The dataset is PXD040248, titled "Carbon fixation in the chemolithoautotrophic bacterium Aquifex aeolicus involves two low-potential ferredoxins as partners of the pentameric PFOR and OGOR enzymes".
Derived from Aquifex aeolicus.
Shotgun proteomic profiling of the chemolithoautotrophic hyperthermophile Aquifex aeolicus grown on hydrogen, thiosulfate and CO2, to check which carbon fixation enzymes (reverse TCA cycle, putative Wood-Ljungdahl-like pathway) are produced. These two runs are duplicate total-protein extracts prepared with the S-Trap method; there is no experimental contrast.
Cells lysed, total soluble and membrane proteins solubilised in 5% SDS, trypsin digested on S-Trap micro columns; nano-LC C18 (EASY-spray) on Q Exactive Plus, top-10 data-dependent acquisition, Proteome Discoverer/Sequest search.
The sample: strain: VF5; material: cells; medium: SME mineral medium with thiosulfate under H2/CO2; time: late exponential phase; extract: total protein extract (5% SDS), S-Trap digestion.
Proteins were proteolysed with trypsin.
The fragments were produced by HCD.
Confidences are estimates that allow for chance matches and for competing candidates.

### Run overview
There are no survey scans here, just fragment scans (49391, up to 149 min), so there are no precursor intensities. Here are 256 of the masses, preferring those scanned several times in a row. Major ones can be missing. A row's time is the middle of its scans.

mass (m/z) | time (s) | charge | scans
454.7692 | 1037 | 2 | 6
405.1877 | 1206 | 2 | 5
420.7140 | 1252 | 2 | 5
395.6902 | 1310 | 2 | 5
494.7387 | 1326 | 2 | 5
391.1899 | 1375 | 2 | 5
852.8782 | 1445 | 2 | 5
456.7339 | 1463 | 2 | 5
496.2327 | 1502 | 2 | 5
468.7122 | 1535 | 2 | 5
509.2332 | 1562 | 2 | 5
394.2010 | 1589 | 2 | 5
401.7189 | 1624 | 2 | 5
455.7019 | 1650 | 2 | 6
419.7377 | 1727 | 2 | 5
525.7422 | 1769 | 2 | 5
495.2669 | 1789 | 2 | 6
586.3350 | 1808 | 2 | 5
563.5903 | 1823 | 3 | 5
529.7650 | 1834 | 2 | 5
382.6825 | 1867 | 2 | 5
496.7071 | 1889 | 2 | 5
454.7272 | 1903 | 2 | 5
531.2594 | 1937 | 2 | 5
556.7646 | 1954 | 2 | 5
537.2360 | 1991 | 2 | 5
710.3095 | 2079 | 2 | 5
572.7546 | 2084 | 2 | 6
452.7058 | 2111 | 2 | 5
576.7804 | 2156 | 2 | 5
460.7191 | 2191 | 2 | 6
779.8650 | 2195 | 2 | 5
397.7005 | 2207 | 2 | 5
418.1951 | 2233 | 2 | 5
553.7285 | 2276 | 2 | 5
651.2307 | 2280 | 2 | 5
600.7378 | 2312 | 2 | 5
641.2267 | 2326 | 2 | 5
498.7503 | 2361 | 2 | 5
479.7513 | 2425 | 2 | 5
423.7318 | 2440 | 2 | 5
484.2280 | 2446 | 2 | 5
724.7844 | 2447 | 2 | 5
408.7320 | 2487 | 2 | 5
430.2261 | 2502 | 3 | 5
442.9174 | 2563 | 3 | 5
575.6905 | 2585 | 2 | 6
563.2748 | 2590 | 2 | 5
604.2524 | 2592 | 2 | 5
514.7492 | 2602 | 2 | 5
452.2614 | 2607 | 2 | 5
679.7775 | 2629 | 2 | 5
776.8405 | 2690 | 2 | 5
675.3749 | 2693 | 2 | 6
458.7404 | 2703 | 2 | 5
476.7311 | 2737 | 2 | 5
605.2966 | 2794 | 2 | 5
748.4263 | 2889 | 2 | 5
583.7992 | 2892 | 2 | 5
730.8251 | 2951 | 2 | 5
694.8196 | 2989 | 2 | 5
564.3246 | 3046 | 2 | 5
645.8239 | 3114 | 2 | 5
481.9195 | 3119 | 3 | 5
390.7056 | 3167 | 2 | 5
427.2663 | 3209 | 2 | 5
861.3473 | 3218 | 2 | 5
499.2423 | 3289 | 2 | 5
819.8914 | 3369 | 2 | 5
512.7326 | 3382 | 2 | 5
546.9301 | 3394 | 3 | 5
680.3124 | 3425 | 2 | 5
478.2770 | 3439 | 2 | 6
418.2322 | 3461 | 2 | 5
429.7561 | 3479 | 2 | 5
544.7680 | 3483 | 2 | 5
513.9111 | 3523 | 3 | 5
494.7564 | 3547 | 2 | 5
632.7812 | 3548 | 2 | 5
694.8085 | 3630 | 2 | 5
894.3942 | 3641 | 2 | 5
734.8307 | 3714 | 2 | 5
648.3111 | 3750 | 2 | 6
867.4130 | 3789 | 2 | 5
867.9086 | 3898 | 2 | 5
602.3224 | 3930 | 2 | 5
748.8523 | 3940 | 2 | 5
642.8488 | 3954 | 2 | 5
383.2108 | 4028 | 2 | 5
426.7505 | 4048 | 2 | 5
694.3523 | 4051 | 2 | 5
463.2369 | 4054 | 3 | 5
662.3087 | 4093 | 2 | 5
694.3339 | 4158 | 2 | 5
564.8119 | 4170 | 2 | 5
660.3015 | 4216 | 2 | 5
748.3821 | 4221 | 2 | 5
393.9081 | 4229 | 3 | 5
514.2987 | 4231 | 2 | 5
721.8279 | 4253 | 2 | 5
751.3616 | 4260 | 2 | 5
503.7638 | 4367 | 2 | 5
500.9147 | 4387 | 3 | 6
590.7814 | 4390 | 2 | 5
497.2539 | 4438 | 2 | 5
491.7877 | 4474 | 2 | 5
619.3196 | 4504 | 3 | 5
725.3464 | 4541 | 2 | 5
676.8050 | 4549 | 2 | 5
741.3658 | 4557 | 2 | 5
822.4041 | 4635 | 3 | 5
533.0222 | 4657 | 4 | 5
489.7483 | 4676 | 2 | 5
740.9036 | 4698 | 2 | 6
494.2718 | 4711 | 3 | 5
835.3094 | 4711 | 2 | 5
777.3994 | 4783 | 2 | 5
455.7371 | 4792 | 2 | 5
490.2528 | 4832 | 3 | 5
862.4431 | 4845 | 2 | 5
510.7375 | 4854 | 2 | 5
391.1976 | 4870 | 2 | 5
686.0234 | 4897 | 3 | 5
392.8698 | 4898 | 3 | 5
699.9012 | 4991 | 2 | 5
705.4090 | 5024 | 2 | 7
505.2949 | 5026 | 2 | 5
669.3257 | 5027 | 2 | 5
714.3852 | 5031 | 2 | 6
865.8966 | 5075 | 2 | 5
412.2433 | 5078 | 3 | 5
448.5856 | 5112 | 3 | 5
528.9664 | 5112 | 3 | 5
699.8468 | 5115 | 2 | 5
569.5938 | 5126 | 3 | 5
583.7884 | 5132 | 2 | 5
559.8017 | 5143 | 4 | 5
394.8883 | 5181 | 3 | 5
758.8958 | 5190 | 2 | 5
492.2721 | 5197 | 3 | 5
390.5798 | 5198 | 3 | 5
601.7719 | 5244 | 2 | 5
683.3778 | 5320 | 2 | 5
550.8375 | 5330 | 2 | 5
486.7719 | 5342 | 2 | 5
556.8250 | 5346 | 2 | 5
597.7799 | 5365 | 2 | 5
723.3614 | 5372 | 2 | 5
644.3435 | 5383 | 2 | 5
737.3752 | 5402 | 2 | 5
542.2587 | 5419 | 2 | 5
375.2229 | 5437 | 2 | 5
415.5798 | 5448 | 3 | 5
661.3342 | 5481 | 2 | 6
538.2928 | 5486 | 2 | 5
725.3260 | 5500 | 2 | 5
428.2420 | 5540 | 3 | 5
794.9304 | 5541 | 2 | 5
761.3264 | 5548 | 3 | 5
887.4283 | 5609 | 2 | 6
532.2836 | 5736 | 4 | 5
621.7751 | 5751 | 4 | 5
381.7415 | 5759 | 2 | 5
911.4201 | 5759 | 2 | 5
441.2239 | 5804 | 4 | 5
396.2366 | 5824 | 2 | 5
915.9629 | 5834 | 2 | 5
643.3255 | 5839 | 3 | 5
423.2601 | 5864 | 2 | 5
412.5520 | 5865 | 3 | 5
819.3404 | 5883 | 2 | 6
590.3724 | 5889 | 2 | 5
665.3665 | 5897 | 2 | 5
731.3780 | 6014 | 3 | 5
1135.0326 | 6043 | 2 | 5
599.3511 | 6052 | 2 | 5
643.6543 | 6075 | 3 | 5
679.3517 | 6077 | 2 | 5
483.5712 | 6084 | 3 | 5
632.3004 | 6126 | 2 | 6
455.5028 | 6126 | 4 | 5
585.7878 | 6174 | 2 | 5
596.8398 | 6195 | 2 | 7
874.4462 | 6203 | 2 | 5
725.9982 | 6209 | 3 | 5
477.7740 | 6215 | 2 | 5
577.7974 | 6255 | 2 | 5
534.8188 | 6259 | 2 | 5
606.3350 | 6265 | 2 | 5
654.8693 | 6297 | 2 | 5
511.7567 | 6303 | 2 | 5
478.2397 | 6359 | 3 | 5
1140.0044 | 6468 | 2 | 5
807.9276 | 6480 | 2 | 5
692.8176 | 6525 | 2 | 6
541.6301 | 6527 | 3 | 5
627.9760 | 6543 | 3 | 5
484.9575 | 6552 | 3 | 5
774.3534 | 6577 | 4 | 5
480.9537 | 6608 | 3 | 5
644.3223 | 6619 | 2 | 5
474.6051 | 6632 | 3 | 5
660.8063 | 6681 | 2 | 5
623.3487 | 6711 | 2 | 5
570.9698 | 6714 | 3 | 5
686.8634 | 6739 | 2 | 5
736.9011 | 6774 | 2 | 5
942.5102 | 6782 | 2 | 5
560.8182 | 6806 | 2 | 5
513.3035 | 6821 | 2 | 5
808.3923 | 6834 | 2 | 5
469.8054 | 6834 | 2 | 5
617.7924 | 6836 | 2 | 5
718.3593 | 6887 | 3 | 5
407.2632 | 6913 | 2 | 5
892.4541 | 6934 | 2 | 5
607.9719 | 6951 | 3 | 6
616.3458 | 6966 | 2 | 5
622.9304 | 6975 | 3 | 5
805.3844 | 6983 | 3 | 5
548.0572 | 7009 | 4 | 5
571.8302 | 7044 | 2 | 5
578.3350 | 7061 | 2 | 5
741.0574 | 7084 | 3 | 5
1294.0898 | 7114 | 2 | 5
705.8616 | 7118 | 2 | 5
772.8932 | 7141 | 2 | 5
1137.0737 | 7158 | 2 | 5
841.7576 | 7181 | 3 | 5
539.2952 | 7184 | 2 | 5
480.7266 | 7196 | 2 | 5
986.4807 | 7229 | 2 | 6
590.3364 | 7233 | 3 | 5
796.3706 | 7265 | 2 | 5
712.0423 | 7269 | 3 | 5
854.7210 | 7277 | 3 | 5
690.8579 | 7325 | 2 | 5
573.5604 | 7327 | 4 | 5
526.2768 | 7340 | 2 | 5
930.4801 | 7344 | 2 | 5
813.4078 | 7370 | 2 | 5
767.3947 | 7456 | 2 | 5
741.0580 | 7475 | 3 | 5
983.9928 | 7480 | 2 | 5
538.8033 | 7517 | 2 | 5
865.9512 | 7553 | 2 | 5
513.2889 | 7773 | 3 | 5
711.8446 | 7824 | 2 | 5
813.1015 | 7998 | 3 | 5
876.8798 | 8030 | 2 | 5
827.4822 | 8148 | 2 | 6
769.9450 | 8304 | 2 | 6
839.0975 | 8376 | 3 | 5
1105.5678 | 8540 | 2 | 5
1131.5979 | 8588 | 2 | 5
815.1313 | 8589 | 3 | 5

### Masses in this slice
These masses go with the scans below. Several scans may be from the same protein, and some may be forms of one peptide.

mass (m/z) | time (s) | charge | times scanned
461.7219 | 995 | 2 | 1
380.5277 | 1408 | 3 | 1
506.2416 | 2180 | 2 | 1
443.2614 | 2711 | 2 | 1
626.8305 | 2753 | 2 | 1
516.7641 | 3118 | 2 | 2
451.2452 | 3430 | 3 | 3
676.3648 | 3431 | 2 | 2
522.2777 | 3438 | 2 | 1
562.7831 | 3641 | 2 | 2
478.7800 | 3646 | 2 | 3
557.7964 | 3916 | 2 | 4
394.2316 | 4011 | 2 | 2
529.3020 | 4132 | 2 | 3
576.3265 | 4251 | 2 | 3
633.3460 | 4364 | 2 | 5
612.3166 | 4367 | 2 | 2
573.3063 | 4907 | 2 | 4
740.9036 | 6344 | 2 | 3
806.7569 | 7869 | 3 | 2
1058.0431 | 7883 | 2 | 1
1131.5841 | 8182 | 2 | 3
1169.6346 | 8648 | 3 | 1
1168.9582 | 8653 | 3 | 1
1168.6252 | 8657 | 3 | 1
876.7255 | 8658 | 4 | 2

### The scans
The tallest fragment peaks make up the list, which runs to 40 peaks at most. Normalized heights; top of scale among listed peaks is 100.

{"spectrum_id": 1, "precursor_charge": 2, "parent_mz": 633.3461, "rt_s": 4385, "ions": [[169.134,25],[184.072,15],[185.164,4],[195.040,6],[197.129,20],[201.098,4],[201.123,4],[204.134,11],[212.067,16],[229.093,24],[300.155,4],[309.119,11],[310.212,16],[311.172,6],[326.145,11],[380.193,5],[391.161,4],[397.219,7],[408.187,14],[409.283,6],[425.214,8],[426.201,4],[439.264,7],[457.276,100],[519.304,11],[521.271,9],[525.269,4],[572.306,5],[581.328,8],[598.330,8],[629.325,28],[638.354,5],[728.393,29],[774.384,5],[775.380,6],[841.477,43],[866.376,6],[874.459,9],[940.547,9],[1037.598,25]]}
Sequences that fit: {"NNPVLVGDPGVGK": "99%"}
Fragment annotation: int PV-CO (169.13), int PV (197.13), a2+ (201.10), y2+ (204.13), b2-NH3+ (212.07), b2+ (229.09), b3-NH3+ (309.12), int PVL (310.21), int NPV (311.17), b3+ (326.15), a4+ (397.22), b4-NH3+ (408.19), int PVLV (409.28), b4+ (425.21), y5+ (457.28), y11++ (519.30), b5-NH3+ (521.27), y6+ (572.31), int PVLVGD (581.33), y7+ (629.33), y8+ (728.39), y9+ (841.48), y10+ (940.55), y11+ (1037.60)

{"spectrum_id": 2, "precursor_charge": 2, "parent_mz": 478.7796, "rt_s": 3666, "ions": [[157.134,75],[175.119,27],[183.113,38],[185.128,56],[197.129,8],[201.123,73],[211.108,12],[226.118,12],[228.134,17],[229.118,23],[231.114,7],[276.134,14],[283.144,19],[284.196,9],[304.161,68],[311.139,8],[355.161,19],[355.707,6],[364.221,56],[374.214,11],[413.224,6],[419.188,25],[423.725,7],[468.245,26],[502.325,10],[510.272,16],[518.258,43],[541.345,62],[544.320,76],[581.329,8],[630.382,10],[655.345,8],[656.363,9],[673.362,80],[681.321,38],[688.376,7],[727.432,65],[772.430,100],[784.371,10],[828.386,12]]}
Sequences that fit: {"AIVEGLAQR": "99%"}
Fragment annotation: a2+ (157.13), y1+ (175.12), b2+ (185.13), b3+ (284.20), y3+ (374.21), y5+ (544.32), y6+ (673.36), y7+ (772.43)

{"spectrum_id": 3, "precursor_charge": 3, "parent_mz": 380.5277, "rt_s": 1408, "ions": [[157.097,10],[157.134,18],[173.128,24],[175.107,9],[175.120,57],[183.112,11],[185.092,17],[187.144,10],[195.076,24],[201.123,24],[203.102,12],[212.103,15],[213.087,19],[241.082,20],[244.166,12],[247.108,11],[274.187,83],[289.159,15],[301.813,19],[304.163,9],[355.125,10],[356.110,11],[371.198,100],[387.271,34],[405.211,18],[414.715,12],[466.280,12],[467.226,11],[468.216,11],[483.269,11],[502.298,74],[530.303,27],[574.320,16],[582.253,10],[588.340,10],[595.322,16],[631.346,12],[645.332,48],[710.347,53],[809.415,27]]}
Sequences that fit: {"GATTVDEYRK": "90%"}
Fragment annotation: b3-H2O+ (212.10), y4-H2O++ (289.16), y6++ (405.21), y3+ (466.28), y4+ (595.32), y5+ (710.35), y6+ (809.42)

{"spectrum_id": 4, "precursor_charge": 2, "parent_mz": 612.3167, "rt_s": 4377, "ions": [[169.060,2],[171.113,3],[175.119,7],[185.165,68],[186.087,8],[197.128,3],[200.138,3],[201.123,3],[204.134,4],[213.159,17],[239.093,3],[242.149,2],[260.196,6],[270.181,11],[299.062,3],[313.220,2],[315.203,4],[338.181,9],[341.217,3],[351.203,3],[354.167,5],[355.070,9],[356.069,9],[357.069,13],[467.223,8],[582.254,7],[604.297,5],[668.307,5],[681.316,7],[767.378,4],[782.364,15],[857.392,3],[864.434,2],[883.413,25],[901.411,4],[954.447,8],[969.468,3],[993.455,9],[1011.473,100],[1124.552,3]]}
Sequences that fit: {"VIGATTVDEYR": "99%"}
Fragment annotation: int IG (171.11), y1+ (175.12), a2+ (185.17), int TV (201.12), b2+ (213.16), int IGA (242.15), b3+ (270.18), a4+ (313.22), y2+ (338.18), b4+ (341.22), y3+ (467.22), y4+ (582.25), y5+ (681.32), y6+ (782.36), y7+ (883.41), y8+ (954.45), y9-H2O+ (993.46), y9+ (1011.47), y10+ (1124.55)

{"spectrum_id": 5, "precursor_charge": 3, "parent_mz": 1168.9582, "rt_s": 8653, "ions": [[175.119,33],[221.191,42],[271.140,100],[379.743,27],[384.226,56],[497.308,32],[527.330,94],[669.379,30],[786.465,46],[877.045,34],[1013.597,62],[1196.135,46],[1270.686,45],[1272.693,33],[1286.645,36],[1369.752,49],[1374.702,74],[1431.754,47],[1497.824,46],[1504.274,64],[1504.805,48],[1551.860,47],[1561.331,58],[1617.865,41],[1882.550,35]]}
Sequences that fit: no confident match

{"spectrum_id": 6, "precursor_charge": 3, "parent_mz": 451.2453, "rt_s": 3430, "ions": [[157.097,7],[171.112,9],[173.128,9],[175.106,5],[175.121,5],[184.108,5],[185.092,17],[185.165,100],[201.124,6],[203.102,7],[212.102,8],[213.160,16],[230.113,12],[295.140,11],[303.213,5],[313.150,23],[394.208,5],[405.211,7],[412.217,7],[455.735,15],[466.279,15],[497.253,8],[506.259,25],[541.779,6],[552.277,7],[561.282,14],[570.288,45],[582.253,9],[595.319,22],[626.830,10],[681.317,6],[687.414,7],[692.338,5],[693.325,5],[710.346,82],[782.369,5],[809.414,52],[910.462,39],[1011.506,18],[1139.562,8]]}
Against scan 4, this peptide measures about 128.10 Da heavier. Recurring here: that scan's b2+. Shifted by that mass: that scan's y1+ to 303.21 (y2+ here), y2+ to 466.28 (y3+ here), y3+ to 595.32 (y4+ here), y4+ to 710.35 (y5+ here), y5+ to 809.41 (y6+ here).
Sequences that fit: {"VIGATTVDEYRK": "99%"}
Fragment annotation: int IG (171.11), int TV-CO (173.13), int TT-CO (175.11), int TT-H2O (185.09), a2+ (185.17), int TV (201.12), int TT (203.10), int GAT-H2O (212.10), b2+ (213.16), int GAT (230.11), y2+ (303.21), y6++ (405.21), y7++ (455.74), y3+ (466.28), y8-H2O++ (497.25), y8++ (506.26), y9++ (541.78), y10-H2O++ (561.28), y10++ (570.29), y4+ (595.32), y11++ (626.83), y5-H2O+ (692.34), y5-NH3+ (693.33), y5+ (710.35), y6+ (809.41), y7+ (910.46), y8+ (1011.51), y10+ (1139.56)

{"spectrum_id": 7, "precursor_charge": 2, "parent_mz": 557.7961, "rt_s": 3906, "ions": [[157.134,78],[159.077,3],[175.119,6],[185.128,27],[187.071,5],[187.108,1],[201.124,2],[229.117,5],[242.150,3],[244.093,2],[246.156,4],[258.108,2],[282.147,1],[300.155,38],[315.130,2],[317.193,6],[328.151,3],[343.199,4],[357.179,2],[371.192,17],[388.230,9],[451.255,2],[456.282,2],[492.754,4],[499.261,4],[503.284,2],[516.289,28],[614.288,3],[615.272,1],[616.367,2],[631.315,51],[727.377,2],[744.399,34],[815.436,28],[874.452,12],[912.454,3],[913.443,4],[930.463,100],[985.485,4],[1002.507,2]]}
Sequences that fit: {"AIDALDQAAAR": "99%"}
Fragment annotation: a2+ (157.13), int DA-CO (159.08), y1+ (175.12), b2+ (185.13), int DA (187.07), int ID-CO (201.12), int ID (229.12), int DQ (244.09), y2+ (246.16), b3-H2O+ (282.15), b3+ (300.16), int DQA (315.13), y3+ (317.19), a4+ (343.20), int LDQ (357.18), b4+ (371.19), y4+ (388.23), y5-NH3+ (499.26), y5+ (516.29), y6-NH3+ (614.29), y6+ (631.32), y7+ (744.40), y8+ (815.44), y9-H2O+ (912.45), y9-NH3+ (913.44), y9+ (930.46)

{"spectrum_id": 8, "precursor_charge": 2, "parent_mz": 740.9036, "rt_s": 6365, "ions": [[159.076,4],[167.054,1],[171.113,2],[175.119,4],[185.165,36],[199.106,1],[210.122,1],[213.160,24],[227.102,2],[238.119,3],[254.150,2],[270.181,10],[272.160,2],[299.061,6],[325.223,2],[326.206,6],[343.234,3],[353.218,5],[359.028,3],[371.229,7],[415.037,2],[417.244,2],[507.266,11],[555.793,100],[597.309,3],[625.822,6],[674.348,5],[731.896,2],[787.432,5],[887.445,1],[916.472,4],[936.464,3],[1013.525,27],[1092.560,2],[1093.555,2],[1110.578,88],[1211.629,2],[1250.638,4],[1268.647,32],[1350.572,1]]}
Sequences that fit: {"VIGTPPEIQEIER": "99%"}
Fragment annotation: int GT (159.08), int IG (171.11), y1+ (175.12), a2+ (185.17), int TP (199.11), b2+ (213.16), int PE (227.10), int IGT-H2O (254.15), b3+ (270.18), int IGT (272.16), a4+ (343.23), b4-H2O+ (353.22), b4+ (371.23), y3+ (417.24), y8++ (507.27), y9++ (555.79), y10-H2O++ (597.31), y11-H2O++ (625.82), y5+ (674.35), precursor-H2O++ (731.90), y6+ (787.43), y7+ (916.47), y8+ (1013.53), y9-H2O+ (1092.56), y9-NH3+ (1093.56), y9+ (1110.58), y10+ (1211.63), y11-H2O+ (1250.64), y11+ (1268.65)

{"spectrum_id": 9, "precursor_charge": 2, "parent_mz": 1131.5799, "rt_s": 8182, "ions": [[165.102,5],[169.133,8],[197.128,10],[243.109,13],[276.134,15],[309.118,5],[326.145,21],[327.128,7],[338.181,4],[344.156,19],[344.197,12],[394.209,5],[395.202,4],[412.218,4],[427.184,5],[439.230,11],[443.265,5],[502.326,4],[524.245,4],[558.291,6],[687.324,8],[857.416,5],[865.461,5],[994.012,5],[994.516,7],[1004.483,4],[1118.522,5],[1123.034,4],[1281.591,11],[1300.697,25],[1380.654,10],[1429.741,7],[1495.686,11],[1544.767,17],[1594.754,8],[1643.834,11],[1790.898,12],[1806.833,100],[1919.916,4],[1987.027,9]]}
Sequences that fit: {"FQPVFVDEPTEEQTIEILK": "90%"}
Fragment annotation: b2+ (276.13), int PVF (344.20), int PVFV (443.27), y4+ (502.33), int PVFVD (558.29), y17++ (994.01), y17++ iso1 (994.52), y11+ (1300.70), y12+ (1429.74), y13+ (1544.77), y14+ (1643.83), y15+ (1790.90), y17+ (1987.03)

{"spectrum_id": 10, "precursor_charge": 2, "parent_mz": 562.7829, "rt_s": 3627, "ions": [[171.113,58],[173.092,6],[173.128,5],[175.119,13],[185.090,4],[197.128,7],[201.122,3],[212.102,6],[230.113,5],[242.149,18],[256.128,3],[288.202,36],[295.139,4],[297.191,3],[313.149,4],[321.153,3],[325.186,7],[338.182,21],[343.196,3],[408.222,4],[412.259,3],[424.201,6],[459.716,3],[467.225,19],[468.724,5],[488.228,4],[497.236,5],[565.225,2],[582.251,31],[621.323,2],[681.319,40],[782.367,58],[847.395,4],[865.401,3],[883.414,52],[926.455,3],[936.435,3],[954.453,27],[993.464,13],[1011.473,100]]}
Compared with scan 4, the neutral mass is about 99.07 Da lighter. Shared peaks include scan 4's y2+, y3+, y4+, y5+, y6+, y7+, y8+ and y9+. Shifted by that mass: scan 4's b3+ to 171.11 (b2+ here), b4+ to 242.15 (b3+ here).
Sequences that fit: {"IGATTVDEYR": "99%"}
Fragment annotation: b2+ (171.11), int AT (173.09), int TV-CO (173.13), y1+ (175.12), int TV (201.12), int GAT-H2O (212.10), int GAT (230.11), b3+ (242.15), y2-NH3+ (321.15), b4-H2O+ (325.19), y2+ (338.18), b4+ (343.20), y3+ (467.23), y8-H2O++ (468.72), y9-H2O++ (497.24), y4-NH3+ (565.23), y4+ (582.25), y5+ (681.32), y6+ (782.37), y7-H2O+ (865.40), y7+ (883.41), y8-H2O+ (936.44), y8+ (954.45), y9-H2O+ (993.46), y9+ (1011.47)

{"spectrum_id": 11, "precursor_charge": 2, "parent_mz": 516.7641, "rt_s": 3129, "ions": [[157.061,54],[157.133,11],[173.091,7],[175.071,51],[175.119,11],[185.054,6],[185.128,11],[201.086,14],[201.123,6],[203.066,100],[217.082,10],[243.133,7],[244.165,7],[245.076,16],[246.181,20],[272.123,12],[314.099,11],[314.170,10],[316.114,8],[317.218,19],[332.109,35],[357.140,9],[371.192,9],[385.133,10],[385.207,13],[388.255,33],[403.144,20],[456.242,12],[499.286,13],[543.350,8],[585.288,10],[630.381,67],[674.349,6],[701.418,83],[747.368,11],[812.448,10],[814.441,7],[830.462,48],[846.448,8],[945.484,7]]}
Sequences that fit: {"SDEAIEAAVK": "99%"}
Fragment annotation: int AI-CO (157.13), int EA-CO (173.09), a2+ (175.07), b2-H2O+ (185.05), int AI (185.13), int EA (201.09), b2+ (203.07), int DE-CO (217.08), int IE (243.13), int DE (245.08), y2+ (246.18), int EAA (272.12), b3-H2O+ (314.10), int EAI (314.17), int DEA (316.11), y3+ (317.22), b3+ (332.11), int EAAV (371.19), b4-H2O+ (385.13), int AIEA (385.21), y4+ (388.26), b4+ (403.14), y5-H2O+ (499.29), y6+ (630.38), y7+ (701.42), y8-H2O+ (812.45), y8+ (830.46), y9+ (945.48)

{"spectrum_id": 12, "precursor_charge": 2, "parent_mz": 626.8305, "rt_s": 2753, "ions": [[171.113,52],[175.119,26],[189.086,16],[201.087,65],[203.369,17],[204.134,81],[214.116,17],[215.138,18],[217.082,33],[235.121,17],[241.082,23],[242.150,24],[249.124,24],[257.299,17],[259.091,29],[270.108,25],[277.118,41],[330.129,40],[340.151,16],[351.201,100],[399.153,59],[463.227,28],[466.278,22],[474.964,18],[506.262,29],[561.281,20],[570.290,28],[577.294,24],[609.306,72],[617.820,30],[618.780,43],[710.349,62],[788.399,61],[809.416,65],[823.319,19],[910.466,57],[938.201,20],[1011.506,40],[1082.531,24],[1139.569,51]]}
Against scan 6, this peptide measures about 99.07 Da lighter. The peaks in common include scan 6's y3+, y5+, y6+, y7+, y8+, y8++, y10+ and y10++.
Sequences that fit: {"IGATTVDEYRK": "99%"}
Fragment annotation: b2+ (171.11), b3+ (242.15), y3+ (466.28), y8++ (506.26), y10-H2O++ (561.28), y10++ (570.29), precursor-H2O++ (617.82), y5+ (710.35), y6+ (809.42), y7+ (910.47), y8+ (1011.51), y9+ (1082.53), y10+ (1139.57)

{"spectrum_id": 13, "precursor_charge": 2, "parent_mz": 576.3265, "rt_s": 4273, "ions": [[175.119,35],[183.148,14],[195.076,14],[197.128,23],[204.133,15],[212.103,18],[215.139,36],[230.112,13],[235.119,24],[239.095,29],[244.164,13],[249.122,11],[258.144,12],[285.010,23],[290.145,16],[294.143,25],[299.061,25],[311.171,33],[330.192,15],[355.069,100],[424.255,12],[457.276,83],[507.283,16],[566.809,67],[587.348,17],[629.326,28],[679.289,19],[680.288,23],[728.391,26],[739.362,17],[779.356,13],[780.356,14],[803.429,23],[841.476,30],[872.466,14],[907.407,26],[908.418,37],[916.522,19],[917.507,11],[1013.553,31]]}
Relative to scan 1, this peptide measures about 114.04 Da lighter. Shared peaks include that scan's y2+, y5+, y7+, y8+ and y9+. Shifted by that mass: that scan's b3+ to 212.10 (b2+ here), b4+ to 311.17 (b3+ here).
Sequences that fit: {"NPVLVGDPGVGK": "99%"}
Fragment annotation: b2-NH3+ (195.08), y2+ (204.13), b2+ (212.10), b3-NH3+ (294.14), b3+ (311.17), b4+ (424.26), y5+ (457.28), y7+ (629.33), y8+ (728.39), y9+ (841.48)

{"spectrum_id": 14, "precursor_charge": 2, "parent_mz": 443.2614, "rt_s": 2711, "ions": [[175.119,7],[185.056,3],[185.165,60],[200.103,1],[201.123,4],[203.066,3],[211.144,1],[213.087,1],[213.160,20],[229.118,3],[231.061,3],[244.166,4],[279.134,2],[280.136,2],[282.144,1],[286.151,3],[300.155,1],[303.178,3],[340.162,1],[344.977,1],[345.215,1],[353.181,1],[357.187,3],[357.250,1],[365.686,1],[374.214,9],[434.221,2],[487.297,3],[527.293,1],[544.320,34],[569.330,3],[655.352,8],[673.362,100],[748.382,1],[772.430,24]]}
Compared with scan 2, the neutral mass is about 71.04 Da lighter. The peaks in common include that scan's y1+, y3+, y5+, y6+ and y7+. Shifted by that mass: scan 2's b3+ to 213.16 (b2+ here).
Sequences that fit: {"IVEGLAQR": "99%"}
Fragment annotation: y1+ (175.12), a2+ (185.17), int AQ (200.10), int VE-CO (201.12), b2+ (213.16), int VE (229.12), int EGL-H2O (282.14), y2-NH3+ (286.15), int EGL (300.16), y2+ (303.18), y3-NH3+ (357.19), y3+ (374.21), y4+ (487.30), y5-NH3+ (527.29), y5+ (544.32), y6-H2O+ (655.35), y6+ (673.36), y7+ (772.43)

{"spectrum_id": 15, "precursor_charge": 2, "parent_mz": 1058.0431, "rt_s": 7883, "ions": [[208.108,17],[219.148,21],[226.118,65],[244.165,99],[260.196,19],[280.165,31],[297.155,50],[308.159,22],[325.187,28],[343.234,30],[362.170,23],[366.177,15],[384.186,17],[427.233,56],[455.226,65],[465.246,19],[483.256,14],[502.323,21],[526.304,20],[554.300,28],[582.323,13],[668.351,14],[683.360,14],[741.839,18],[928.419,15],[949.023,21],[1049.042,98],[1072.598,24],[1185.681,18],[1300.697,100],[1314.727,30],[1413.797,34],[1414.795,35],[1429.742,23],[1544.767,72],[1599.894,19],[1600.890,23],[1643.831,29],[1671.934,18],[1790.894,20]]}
Compared with scan 9, the neutral mass is about 147.07 Da lighter. Recurring here: that scan's y4+, y11+, y12+, y13+, y14+ and y15+.
Sequences that fit: {"QPVFVDEPTEEQTIEILK": "90%"}
Fragment annotation: b2-H2O+ (208.11), b2+ (226.12), y2+ (260.20), b3-NH3+ (308.16), b3+ (325.19), int FVD (362.17), b4-NH3+ (455.23), y4+ (502.32), b5-NH3+ (554.30), precursor-H2O++ (1049.04), y11+ (1300.70), y12+ (1429.74), y13+ (1544.77), y14+ (1643.83), y15+ (1790.89)

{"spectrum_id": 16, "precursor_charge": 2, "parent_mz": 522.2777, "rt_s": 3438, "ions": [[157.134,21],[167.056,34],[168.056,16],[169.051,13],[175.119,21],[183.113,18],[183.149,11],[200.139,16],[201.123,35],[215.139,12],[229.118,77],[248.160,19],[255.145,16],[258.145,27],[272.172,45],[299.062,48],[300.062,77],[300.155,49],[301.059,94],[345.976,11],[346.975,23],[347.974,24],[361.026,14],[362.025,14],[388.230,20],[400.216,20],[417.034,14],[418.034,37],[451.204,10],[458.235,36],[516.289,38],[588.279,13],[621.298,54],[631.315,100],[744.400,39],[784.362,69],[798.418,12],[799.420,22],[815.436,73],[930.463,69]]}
Against scan 7, this peptide measures about 71.04 Da lighter. The peaks in common include scan 7's y1+, y4+, y5+, y6+, y7+, y8+ and y9+. Shifted by that mass: that scan's b3+ to 229.12 (b2+ here), b4+ to 300.16 (b3+ here).
Sequences that fit: {"IDALDQAAAR": "99%"}
Fragment annotation: y1+ (175.12), a2+ (201.12), b2+ (229.12), b3+ (300.16), y4+ (388.23), y5+ (516.29), y6+ (631.32), y7+ (744.40), y8-NH3+ (798.42), y8+ (815.44), y9+ (930.46)

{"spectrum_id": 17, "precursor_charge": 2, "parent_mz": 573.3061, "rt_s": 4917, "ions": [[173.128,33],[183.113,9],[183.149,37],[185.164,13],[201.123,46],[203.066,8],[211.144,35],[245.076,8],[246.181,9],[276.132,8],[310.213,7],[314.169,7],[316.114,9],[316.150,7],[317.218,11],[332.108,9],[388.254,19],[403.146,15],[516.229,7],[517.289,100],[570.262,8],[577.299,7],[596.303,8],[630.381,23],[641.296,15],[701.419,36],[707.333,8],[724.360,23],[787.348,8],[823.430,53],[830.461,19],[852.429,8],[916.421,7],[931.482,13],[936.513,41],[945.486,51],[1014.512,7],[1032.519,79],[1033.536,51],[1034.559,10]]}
Compared with scan 11, this peptide measures about 113.08 Da heavier. Shared peaks include that scan's y2+, y3+, y4+, y6+, y7+, y8+ and y9+. Shifted by that mass: scan 11's b2+ to 316.15 (b3+ here), b4+ to 516.23 (b5+ here).
Sequences that fit: {"ISDEAIEAAVK": "99%"}
Fragment annotation: a2+ (173.13), b2-H2O+ (183.11), b2+ (201.12), int SD (203.07), int DE (245.08), y2+ (246.18), int EAI (314.17), int DEA (316.11), b3+ (316.15), y3+ (317.22), int SDE (332.11), y4+ (388.25), int SDEA (403.15), b5+ (516.23), y6+ (630.38), y7+ (701.42), y8+ (830.46), y9+ (945.49), y10-H2O+ (1014.51), y10+ (1032.52)

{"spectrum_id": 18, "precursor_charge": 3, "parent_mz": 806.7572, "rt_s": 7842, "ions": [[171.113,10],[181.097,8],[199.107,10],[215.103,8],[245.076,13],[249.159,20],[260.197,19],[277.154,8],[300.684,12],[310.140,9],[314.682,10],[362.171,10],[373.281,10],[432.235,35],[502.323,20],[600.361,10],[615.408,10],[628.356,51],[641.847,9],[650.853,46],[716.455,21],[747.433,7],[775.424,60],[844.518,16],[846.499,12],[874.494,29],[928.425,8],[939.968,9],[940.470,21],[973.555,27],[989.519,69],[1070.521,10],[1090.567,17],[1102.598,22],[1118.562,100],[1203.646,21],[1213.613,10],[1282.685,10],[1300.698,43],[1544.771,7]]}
Against scan 9, the neutral mass is about 156.10 Da heavier. Shared peaks include scan 9's y4+, y11+ and y13+. Shifted by that mass: that scan's b2+ to 432.24 (b3+ here).
Sequences that fit: {"RFQPVFVDEPTEEQTIEILK": "99%"}
Fragment annotation: int PT-CO (171.11), int PT-H2O (181.10), int PT (199.11), int VD (215.10), int DE (245.08), y2+ (260.20), b5++ (314.68), int FVD (362.17), y3+ (373.28), b3+ (432.24), y4+ (502.32), a5+ (600.36), y5+ (615.41), b5+ (628.36), y11-H2O++ (641.85), y11++ (650.85), y6+ (716.46), a6+ (747.43), b6+ (775.42), y7+ (844.52), a7+ (846.50), b7+ (874.49), y8+ (973.56), b8+ (989.52), a9+ (1090.57), y9+ (1102.60), b9+ (1118.56), y10+ (1203.65), y11-H2O+ (1282.69), y11+ (1300.70), y13+ (1544.77)

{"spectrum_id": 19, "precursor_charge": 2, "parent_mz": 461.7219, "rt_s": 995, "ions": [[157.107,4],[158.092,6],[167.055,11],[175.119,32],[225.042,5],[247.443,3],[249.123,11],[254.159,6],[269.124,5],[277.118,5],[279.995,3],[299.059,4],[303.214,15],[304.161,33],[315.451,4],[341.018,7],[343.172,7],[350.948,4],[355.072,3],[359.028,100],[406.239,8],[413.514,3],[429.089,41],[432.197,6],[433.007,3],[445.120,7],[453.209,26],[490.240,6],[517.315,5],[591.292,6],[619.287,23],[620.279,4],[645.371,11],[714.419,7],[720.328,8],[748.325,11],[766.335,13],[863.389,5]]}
Sequences that fit: {"RGEFEER": "98%"}
Fragment annotation: y1-H2O+ (157.11), y1-NH3+ (158.09), y1+ (175.12), y2+ (304.16), b3+ (343.17), precursor-NH3++ (453.21), b4+ (490.24), a5+ (591.29), b5+ (619.29), a6+ (720.33), b6+ (748.33), y6+ (766.34)

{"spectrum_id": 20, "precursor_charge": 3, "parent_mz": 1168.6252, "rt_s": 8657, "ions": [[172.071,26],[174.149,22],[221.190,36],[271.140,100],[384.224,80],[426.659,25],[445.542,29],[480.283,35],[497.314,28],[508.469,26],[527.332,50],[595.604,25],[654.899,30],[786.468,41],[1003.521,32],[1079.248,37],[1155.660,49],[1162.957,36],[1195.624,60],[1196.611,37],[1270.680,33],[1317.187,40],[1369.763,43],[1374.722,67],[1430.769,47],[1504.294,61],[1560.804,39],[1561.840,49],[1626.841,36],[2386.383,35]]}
Sequences that fit: {"GNVILFIDEIHTVVGAGAAEGAVDAANIMKPALAR": "90%"}
Fragment annotation: b2+ (172.07), b3+ (271.14), b4+ (384.22), b5-NH3+ (480.28), b5+ (497.31), y5+ (527.33), y7+ (786.47), y11+ (1155.66), precursor-NH3+++ (1162.96), y25++ (1195.62), y12+ (1270.68), y13+ (1369.76), y29++ (1430.77), y30++ (1504.29), y31++ (1560.80), y16+ (1626.84)

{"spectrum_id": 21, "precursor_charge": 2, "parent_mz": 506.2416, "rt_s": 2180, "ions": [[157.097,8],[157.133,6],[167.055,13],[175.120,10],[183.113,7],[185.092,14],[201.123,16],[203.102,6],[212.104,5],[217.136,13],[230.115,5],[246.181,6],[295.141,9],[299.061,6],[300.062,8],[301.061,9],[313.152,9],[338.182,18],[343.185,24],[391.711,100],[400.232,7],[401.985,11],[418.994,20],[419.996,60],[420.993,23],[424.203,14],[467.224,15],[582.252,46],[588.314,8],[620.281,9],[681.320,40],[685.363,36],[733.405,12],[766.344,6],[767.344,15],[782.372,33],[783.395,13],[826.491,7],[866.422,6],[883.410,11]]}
Against scan 10, this peptide measures about 113.08 Da lighter. Shared peaks include that scan's y1+, y2+, y3+, y4+, y5+, y6+ and y7+. Moved by the same mass: that scan's b4+ to 230.12 (b3+ here).
Sequences that fit: {"GATTVDEYR": "99%"}
Fragment annotation: y1+ (175.12), b3-H2O+ (212.10), b3+ (230.12), b4-H2O+ (313.15), y2+ (338.18), y3+ (467.22), y4+ (582.25), y5+ (681.32), y6+ (782.37), y7+ (883.41)

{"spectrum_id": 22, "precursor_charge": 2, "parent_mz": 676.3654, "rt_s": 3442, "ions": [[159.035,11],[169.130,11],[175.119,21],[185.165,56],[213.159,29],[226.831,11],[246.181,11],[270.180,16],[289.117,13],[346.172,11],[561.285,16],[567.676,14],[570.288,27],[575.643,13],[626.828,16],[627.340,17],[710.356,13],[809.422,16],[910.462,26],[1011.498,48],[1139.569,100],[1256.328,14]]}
Same neutral mass as scan 6, at another charge and at about the same time. Recurring here: scan 6's b2+, y5+, y6+, y7+, y8+, y10+, y10++ and y11++.
Sequences that fit: {"VIGATTVDEYRK": "99%"}
Fragment annotation: a2+ (185.17), b2+ (213.16), b3+ (270.18), y10-H2O++ (561.29), y10++ (570.29), y11++ (626.83), y5+ (710.36), y6+ (809.42), y7+ (910.46), y8+ (1011.50), y10+ (1139.57)

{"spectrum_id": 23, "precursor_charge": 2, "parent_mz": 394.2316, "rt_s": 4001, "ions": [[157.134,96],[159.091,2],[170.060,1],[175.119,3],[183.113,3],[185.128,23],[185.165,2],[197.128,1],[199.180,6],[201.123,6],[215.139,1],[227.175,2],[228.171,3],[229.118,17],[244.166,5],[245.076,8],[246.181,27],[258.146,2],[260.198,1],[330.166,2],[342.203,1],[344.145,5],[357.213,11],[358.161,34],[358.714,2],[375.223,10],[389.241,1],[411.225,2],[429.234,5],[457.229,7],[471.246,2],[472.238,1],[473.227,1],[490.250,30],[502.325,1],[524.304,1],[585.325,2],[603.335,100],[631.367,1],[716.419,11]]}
Sequences that fit: {"ALLDEVK": "99%"}
Fragment annotation: a2+ (157.13), b2+ (185.13), int LL-CO (199.18), int LD-CO (201.12), int LL (227.18), y2-H2O+ (228.17), int LD (229.12), int DE (245.08), y2+ (246.18), int LLD (342.20), int DEV (344.15), y3-H2O+ (357.21), int LDE (358.16), y6++ (358.71), y3+ (375.22), int LDEV (457.23), int LLDE (471.25), y4-H2O+ (472.24), y4-NH3+ (473.23), y4+ (490.25), y5-H2O+ (585.33), y5+ (603.34), y6+ (716.42)

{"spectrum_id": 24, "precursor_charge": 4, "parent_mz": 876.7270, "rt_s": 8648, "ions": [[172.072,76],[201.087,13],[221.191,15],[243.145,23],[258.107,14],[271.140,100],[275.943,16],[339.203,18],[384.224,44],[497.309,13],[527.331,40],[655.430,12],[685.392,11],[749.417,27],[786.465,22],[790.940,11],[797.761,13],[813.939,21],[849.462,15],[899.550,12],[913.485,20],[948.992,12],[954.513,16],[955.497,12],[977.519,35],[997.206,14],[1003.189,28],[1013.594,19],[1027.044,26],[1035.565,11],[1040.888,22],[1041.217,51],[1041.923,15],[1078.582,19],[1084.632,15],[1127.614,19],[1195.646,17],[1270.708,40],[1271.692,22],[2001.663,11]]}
The same neutral mass as scan 20, at another charge and at about the same time. Shared peaks include scan 20's b2+, b3+, b4+, b5+, y5+, y7+ and y25++.
Sequences that fit: {"GNVILFIDEIHTVVGAGAAEGAVDAANIMKPALAR": "90%"}
Fragment annotation: b2+ (172.07), int AE (201.09), a3+ (243.15), int AEG (258.11), b3+ (271.14), b4+ (384.22), b5+ (497.31), y5+ (527.33), y6+ (655.43), y13++ (685.39), y15++ (749.42), y7+ (786.47), y16++ (813.94), y17++ (849.46), y8+ (899.55), y19++ (913.49), y20++ (948.99), y21++ (977.52), y30+++ (1003.19), y9+ (1013.59), y22++ (1027.04), y31+++ (1040.89), y31+++ iso1 (1041.22), y32+++ (1078.58), y10+ (1084.63), y25++ (1195.65), y12+ (1270.71)

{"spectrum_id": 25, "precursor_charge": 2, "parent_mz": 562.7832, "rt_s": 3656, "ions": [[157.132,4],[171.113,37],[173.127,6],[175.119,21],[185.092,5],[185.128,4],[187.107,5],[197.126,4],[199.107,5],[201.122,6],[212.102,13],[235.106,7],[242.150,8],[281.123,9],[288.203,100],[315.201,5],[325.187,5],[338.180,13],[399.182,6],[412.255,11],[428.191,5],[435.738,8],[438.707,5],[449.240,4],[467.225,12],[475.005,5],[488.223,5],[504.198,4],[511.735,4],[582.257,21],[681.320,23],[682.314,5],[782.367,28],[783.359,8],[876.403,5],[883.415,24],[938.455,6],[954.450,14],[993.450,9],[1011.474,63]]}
Same precursor as scan 10 and at about the same time. Shared peaks include scan 10's y2+, y3+, y4+, y5+, y6+, y7+, y8+ and y9+.
Sequences that fit: {"IGATTVDEYR": "99%"}
Fragment annotation: b2+ (171.11), int TV-CO (173.13), y1+ (175.12), int TV (201.12), b3+ (242.15), b4-H2O+ (325.19), y2+ (338.18), y3+ (467.23), y4+ (582.26), y5+ (681.32), y6+ (782.37), y7+ (883.42), y8+ (954.45), y9+ (1011.47)

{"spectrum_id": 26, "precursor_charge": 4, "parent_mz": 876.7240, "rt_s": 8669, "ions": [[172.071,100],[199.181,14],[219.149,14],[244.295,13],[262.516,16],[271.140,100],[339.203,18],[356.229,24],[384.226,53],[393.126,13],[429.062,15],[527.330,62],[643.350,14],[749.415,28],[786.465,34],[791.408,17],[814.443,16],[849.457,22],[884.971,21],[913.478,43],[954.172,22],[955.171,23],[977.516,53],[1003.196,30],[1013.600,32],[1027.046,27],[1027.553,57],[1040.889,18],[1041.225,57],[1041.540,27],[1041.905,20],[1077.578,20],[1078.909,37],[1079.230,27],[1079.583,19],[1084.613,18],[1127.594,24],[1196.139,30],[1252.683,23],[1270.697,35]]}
The same precursor as scan 24 and at about the same time. Shared peaks include that scan's y12+, y15++, y17++, y19++, y21++, y22++, y30+++ and y31+++.
Sequences that fit: {"GNVILFIDEIHTVVGAGAAEGAVDAANIMKPALAR": "99%"}
Fragment annotation: b2+ (172.07), y6+++ (219.15), b3+ (271.14), a4+ (356.23), b4+ (384.23), y5+ (527.33), y15++ (749.42), y7+ (786.47), y17++ (849.46), y18++ (884.97), y19++ (913.48), y29+++ (954.17), y21++ (977.52), y30+++ (1003.20), y9+ (1013.60), y22++ (1027.05), y22++ iso1 (1027.55), y31+++ (1040.89), y31+++ iso1 (1041.23), y12-H2O+ (1252.68), y12+ (1270.70)

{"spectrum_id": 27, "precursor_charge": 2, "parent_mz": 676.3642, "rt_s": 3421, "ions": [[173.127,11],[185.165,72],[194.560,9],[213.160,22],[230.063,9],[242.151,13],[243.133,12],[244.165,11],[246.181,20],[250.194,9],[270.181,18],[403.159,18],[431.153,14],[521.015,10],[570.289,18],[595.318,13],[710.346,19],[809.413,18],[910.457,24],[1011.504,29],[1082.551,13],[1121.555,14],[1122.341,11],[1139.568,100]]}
The same neutral mass as scan 6, at another charge and at about the same time. Shared peaks include scan 6's b2+, y4+, y5+, y6+, y7+, y8+, y10+ and y10++.
Sequences that fit: {"VIGATTVDEYRK": "99%"}
Fragment annotation: a2+ (185.17), b2+ (213.16), int IGA (242.15), b3+ (270.18), y10++ (570.29), y4+ (595.32), y5+ (710.35), y6+ (809.41), y7+ (910.46), y8+ (1011.50), y9+ (1082.55), y10-H2O+ (1121.56), y10+ (1139.57)

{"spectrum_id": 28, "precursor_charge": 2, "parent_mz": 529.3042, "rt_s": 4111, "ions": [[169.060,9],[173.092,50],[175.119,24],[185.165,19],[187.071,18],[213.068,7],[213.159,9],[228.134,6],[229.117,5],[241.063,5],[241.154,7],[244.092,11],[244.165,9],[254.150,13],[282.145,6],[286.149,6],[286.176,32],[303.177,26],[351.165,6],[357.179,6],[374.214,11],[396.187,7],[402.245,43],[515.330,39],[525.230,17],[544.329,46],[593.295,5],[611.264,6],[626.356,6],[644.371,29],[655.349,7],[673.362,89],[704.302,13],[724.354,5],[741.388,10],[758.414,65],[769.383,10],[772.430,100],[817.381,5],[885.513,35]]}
Against scan 2, this peptide measures about 101.05 Da heavier. Recurring here: scan 2's y1+, y3+, y6+ and y7+. Shifted by that mass: scan 2's b2+ to 286.18 (b3+ here).
Sequences that fit: {"TAIVEGLAQR": "99%"}
Fragment annotation: b2+ (173.09), y1+ (175.12), int IV-CO (185.17), int IV (213.16), int VE (229.12), y2-NH3+ (286.15), b3+ (286.18), y2+ (303.18), y3+ (374.21), y6-H2O+ (655.35), y6+ (673.36), y7+ (772.43), y8+ (885.51)
Likely co-fragmented peptide: EGINEIVQR (2+), giving b2+ (187.07), y3+ (402.25), y4+ (515.33), y5+ (644.37), y6+ (758.41)

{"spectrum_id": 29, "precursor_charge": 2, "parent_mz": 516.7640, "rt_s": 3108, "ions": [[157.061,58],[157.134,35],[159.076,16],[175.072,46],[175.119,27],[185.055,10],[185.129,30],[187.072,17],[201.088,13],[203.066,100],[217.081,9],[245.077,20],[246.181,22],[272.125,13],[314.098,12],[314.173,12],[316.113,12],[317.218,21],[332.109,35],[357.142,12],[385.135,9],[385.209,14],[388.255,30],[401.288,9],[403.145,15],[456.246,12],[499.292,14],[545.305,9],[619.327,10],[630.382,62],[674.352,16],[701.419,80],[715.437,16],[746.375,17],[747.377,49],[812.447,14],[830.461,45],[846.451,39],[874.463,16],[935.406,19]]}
Same precursor as scan 11 and at about the same time. The peaks in common include scan 11's b3+, b4+, y2+, y3+, y4+, y6+, y7+ and y8+.
Sequences that fit: {"SDEAIEAAVK": "99%"}
Fragment annotation: int AI-CO (157.13), a2+ (175.07), b2-H2O+ (185.06), int AI (185.13), int EA (201.09), b2+ (203.07), int DE-CO (217.08), int DE (245.08), y2+ (246.18), int EAA (272.13), b3-H2O+ (314.10), int EAI (314.17), int DEA (316.11), y3+ (317.22), b3+ (332.11), b4-H2O+ (385.14), int AIEA (385.21), y4+ (388.26), b4+ (403.15), y5-H2O+ (499.29), y6+ (630.38), y7+ (701.42), y8-H2O+ (812.45), y8+ (830.46)

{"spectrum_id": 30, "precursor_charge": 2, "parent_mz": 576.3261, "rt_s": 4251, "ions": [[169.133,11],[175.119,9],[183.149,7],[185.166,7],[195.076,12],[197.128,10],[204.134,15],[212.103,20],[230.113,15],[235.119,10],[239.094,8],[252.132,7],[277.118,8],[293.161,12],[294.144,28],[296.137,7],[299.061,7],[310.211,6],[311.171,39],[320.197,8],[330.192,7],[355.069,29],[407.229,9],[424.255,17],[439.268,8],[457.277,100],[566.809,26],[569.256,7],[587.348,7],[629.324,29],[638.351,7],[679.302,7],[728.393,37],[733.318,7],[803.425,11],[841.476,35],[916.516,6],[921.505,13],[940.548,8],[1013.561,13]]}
The same precursor as scan 13 and at about the same time. Shared peaks include that scan's b2+, b3+, b4+, y2+, y5+, y7+, y8+ and y9+.
Sequences that fit: {"NPVLVGDPGVGK": "99%"}
Fragment annotation: int PV-CO (169.13), b2-NH3+ (195.08), int PV (197.13), y2+ (204.13), b2+ (212.10), b3-H2O+ (293.16), b3-NH3+ (294.14), int PVL (310.21), b3+ (311.17), b4-NH3+ (407.23), b4+ (424.26), y5+ (457.28), y7+ (629.32), y8+ (728.39), y9+ (841.48), y10+ (940.55)

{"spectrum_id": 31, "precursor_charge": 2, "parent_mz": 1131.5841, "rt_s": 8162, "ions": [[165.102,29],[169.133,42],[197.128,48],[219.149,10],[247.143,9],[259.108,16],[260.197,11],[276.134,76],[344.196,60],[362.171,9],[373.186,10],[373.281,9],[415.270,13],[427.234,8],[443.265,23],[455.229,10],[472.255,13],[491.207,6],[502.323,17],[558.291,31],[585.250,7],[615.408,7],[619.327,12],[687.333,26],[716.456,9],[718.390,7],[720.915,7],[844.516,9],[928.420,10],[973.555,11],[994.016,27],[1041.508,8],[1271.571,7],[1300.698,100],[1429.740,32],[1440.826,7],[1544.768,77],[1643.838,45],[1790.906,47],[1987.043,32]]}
The same precursor as scan 9 and at about the same time. Recurring here: scan 9's b2+, y4+, y11+, y12+, y13+, y14+, y15+ and y17++.
Sequences that fit: {"FQPVFVDEPTEEQTIEILK": "99%"}
Fragment annotation: int PV-CO (169.13), int PV (197.13), int VF-CO (219.15), int VF (247.14), b2-NH3+ (259.11), y2+ (260.20), b2+ (276.13), int PVF (344.20), int FVD (362.17), b3+ (373.19), y3+ (373.28), int PVFV (443.27), b4-NH3+ (455.23), b4+ (472.26), y4+ (502.32), int PVFVD (558.29), int PTEEQ (585.25), y5+ (615.41), b5+ (619.33), int PVFVDE (687.33), y6+ (716.46), b6+ (718.39), y7+ (844.52), y8+ (973.56), y17++ (994.02), b9-H2O+ (1041.51), y11+ (1300.70), y12+ (1429.74), y13+ (1544.77), y14+ (1643.84), y15+ (1790.91)

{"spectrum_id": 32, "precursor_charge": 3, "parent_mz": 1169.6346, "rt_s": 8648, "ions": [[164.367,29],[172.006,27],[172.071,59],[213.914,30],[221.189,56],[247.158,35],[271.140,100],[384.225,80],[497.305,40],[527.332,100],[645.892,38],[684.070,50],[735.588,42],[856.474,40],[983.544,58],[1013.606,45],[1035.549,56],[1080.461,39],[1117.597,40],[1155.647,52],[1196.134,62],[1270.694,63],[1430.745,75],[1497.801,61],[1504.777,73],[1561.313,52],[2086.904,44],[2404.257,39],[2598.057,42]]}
Sequences that fit: {"GNVILFIDEIHTVVGAGAAEGAVDAANIMKPALAR selected as M+3": "90%"}
Fragment annotation: b2+ (172.07), b3+ (271.14), b4+ (384.23), b5+ (497.31), y5+ (527.33), y9+ (1013.61), b23++ (1117.60), y11+ (1155.65), y12+ (1270.69), y29++ (1430.75), y15+ (1497.80)

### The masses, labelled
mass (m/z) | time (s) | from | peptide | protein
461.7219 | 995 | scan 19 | RGEFEER | clpB
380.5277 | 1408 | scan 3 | GATTVDEYRK | clpB
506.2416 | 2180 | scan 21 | GATTVDEYR | clpB
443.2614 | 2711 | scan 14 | IVEGLAQR | clpB
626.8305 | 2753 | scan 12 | IGATTVDEYRK | clpB
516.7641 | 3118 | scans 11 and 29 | SDEAIEAAVK | clpB
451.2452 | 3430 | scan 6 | VIGATTVDEYRK | clpB
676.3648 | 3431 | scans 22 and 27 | VIGATTVDEYRK | clpB
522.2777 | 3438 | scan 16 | IDALDQAAAR | clpB
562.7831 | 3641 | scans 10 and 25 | IGATTVDEYR | clpB
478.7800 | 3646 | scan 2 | AIVEGLAQR | clpB
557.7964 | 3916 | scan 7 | AIDALDQAAAR | clpB
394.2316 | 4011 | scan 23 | ALLDEVK | clpB (or a close relative)
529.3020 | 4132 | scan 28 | TAIVEGLAQR | clpB
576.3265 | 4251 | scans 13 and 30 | NPVLVGDPGVGK | clpB
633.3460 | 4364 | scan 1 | NNPVLVGDPGVGK | clpB
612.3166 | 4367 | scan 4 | VIGATTVDEYR | clpB
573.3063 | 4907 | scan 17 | ISDEAIEAAVK | clpB
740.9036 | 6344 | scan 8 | VIGTPPEIQEIER | clpB
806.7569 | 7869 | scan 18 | RFQPVFVDEPTEEQTIEILK | clpB
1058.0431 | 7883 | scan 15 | QPVFVDEPTEEQTIEILK | clpB
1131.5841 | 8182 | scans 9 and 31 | FQPVFVDEPTEEQTIEILK | clpB
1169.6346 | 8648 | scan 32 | GNVILFIDEIHTVVGAGAAEGAVDAANIMKPALAR selected as M+3 | clpB
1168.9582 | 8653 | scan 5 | unknown | -
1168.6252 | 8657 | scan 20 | GNVILFIDEIHTVVGAGAAEGAVDAANIMKPALAR | clpB
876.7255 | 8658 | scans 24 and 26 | GNVILFIDEIHTVVGAGAAEGAVDAANIMKPALAR | clpB

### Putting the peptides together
- Scans 1, 2, 3, 4, 6, 7, 8, 9, 10, 11, 12, 13, 14, 15, 16, 17, 18, 19, 20, 21, 22, 23, 24, 25, 26, 27, 28, 29, 30, 31 and 32: 22 peptides of Chaperone protein ClpB (clpB, O67588). These scans cover residues 334-356, 386-392, 395-401, 404-438, 443-454, 465-484, 498-508, 523-533 and 538-550 of its 1006 residues. 1 of the peptides could also come from a close relative.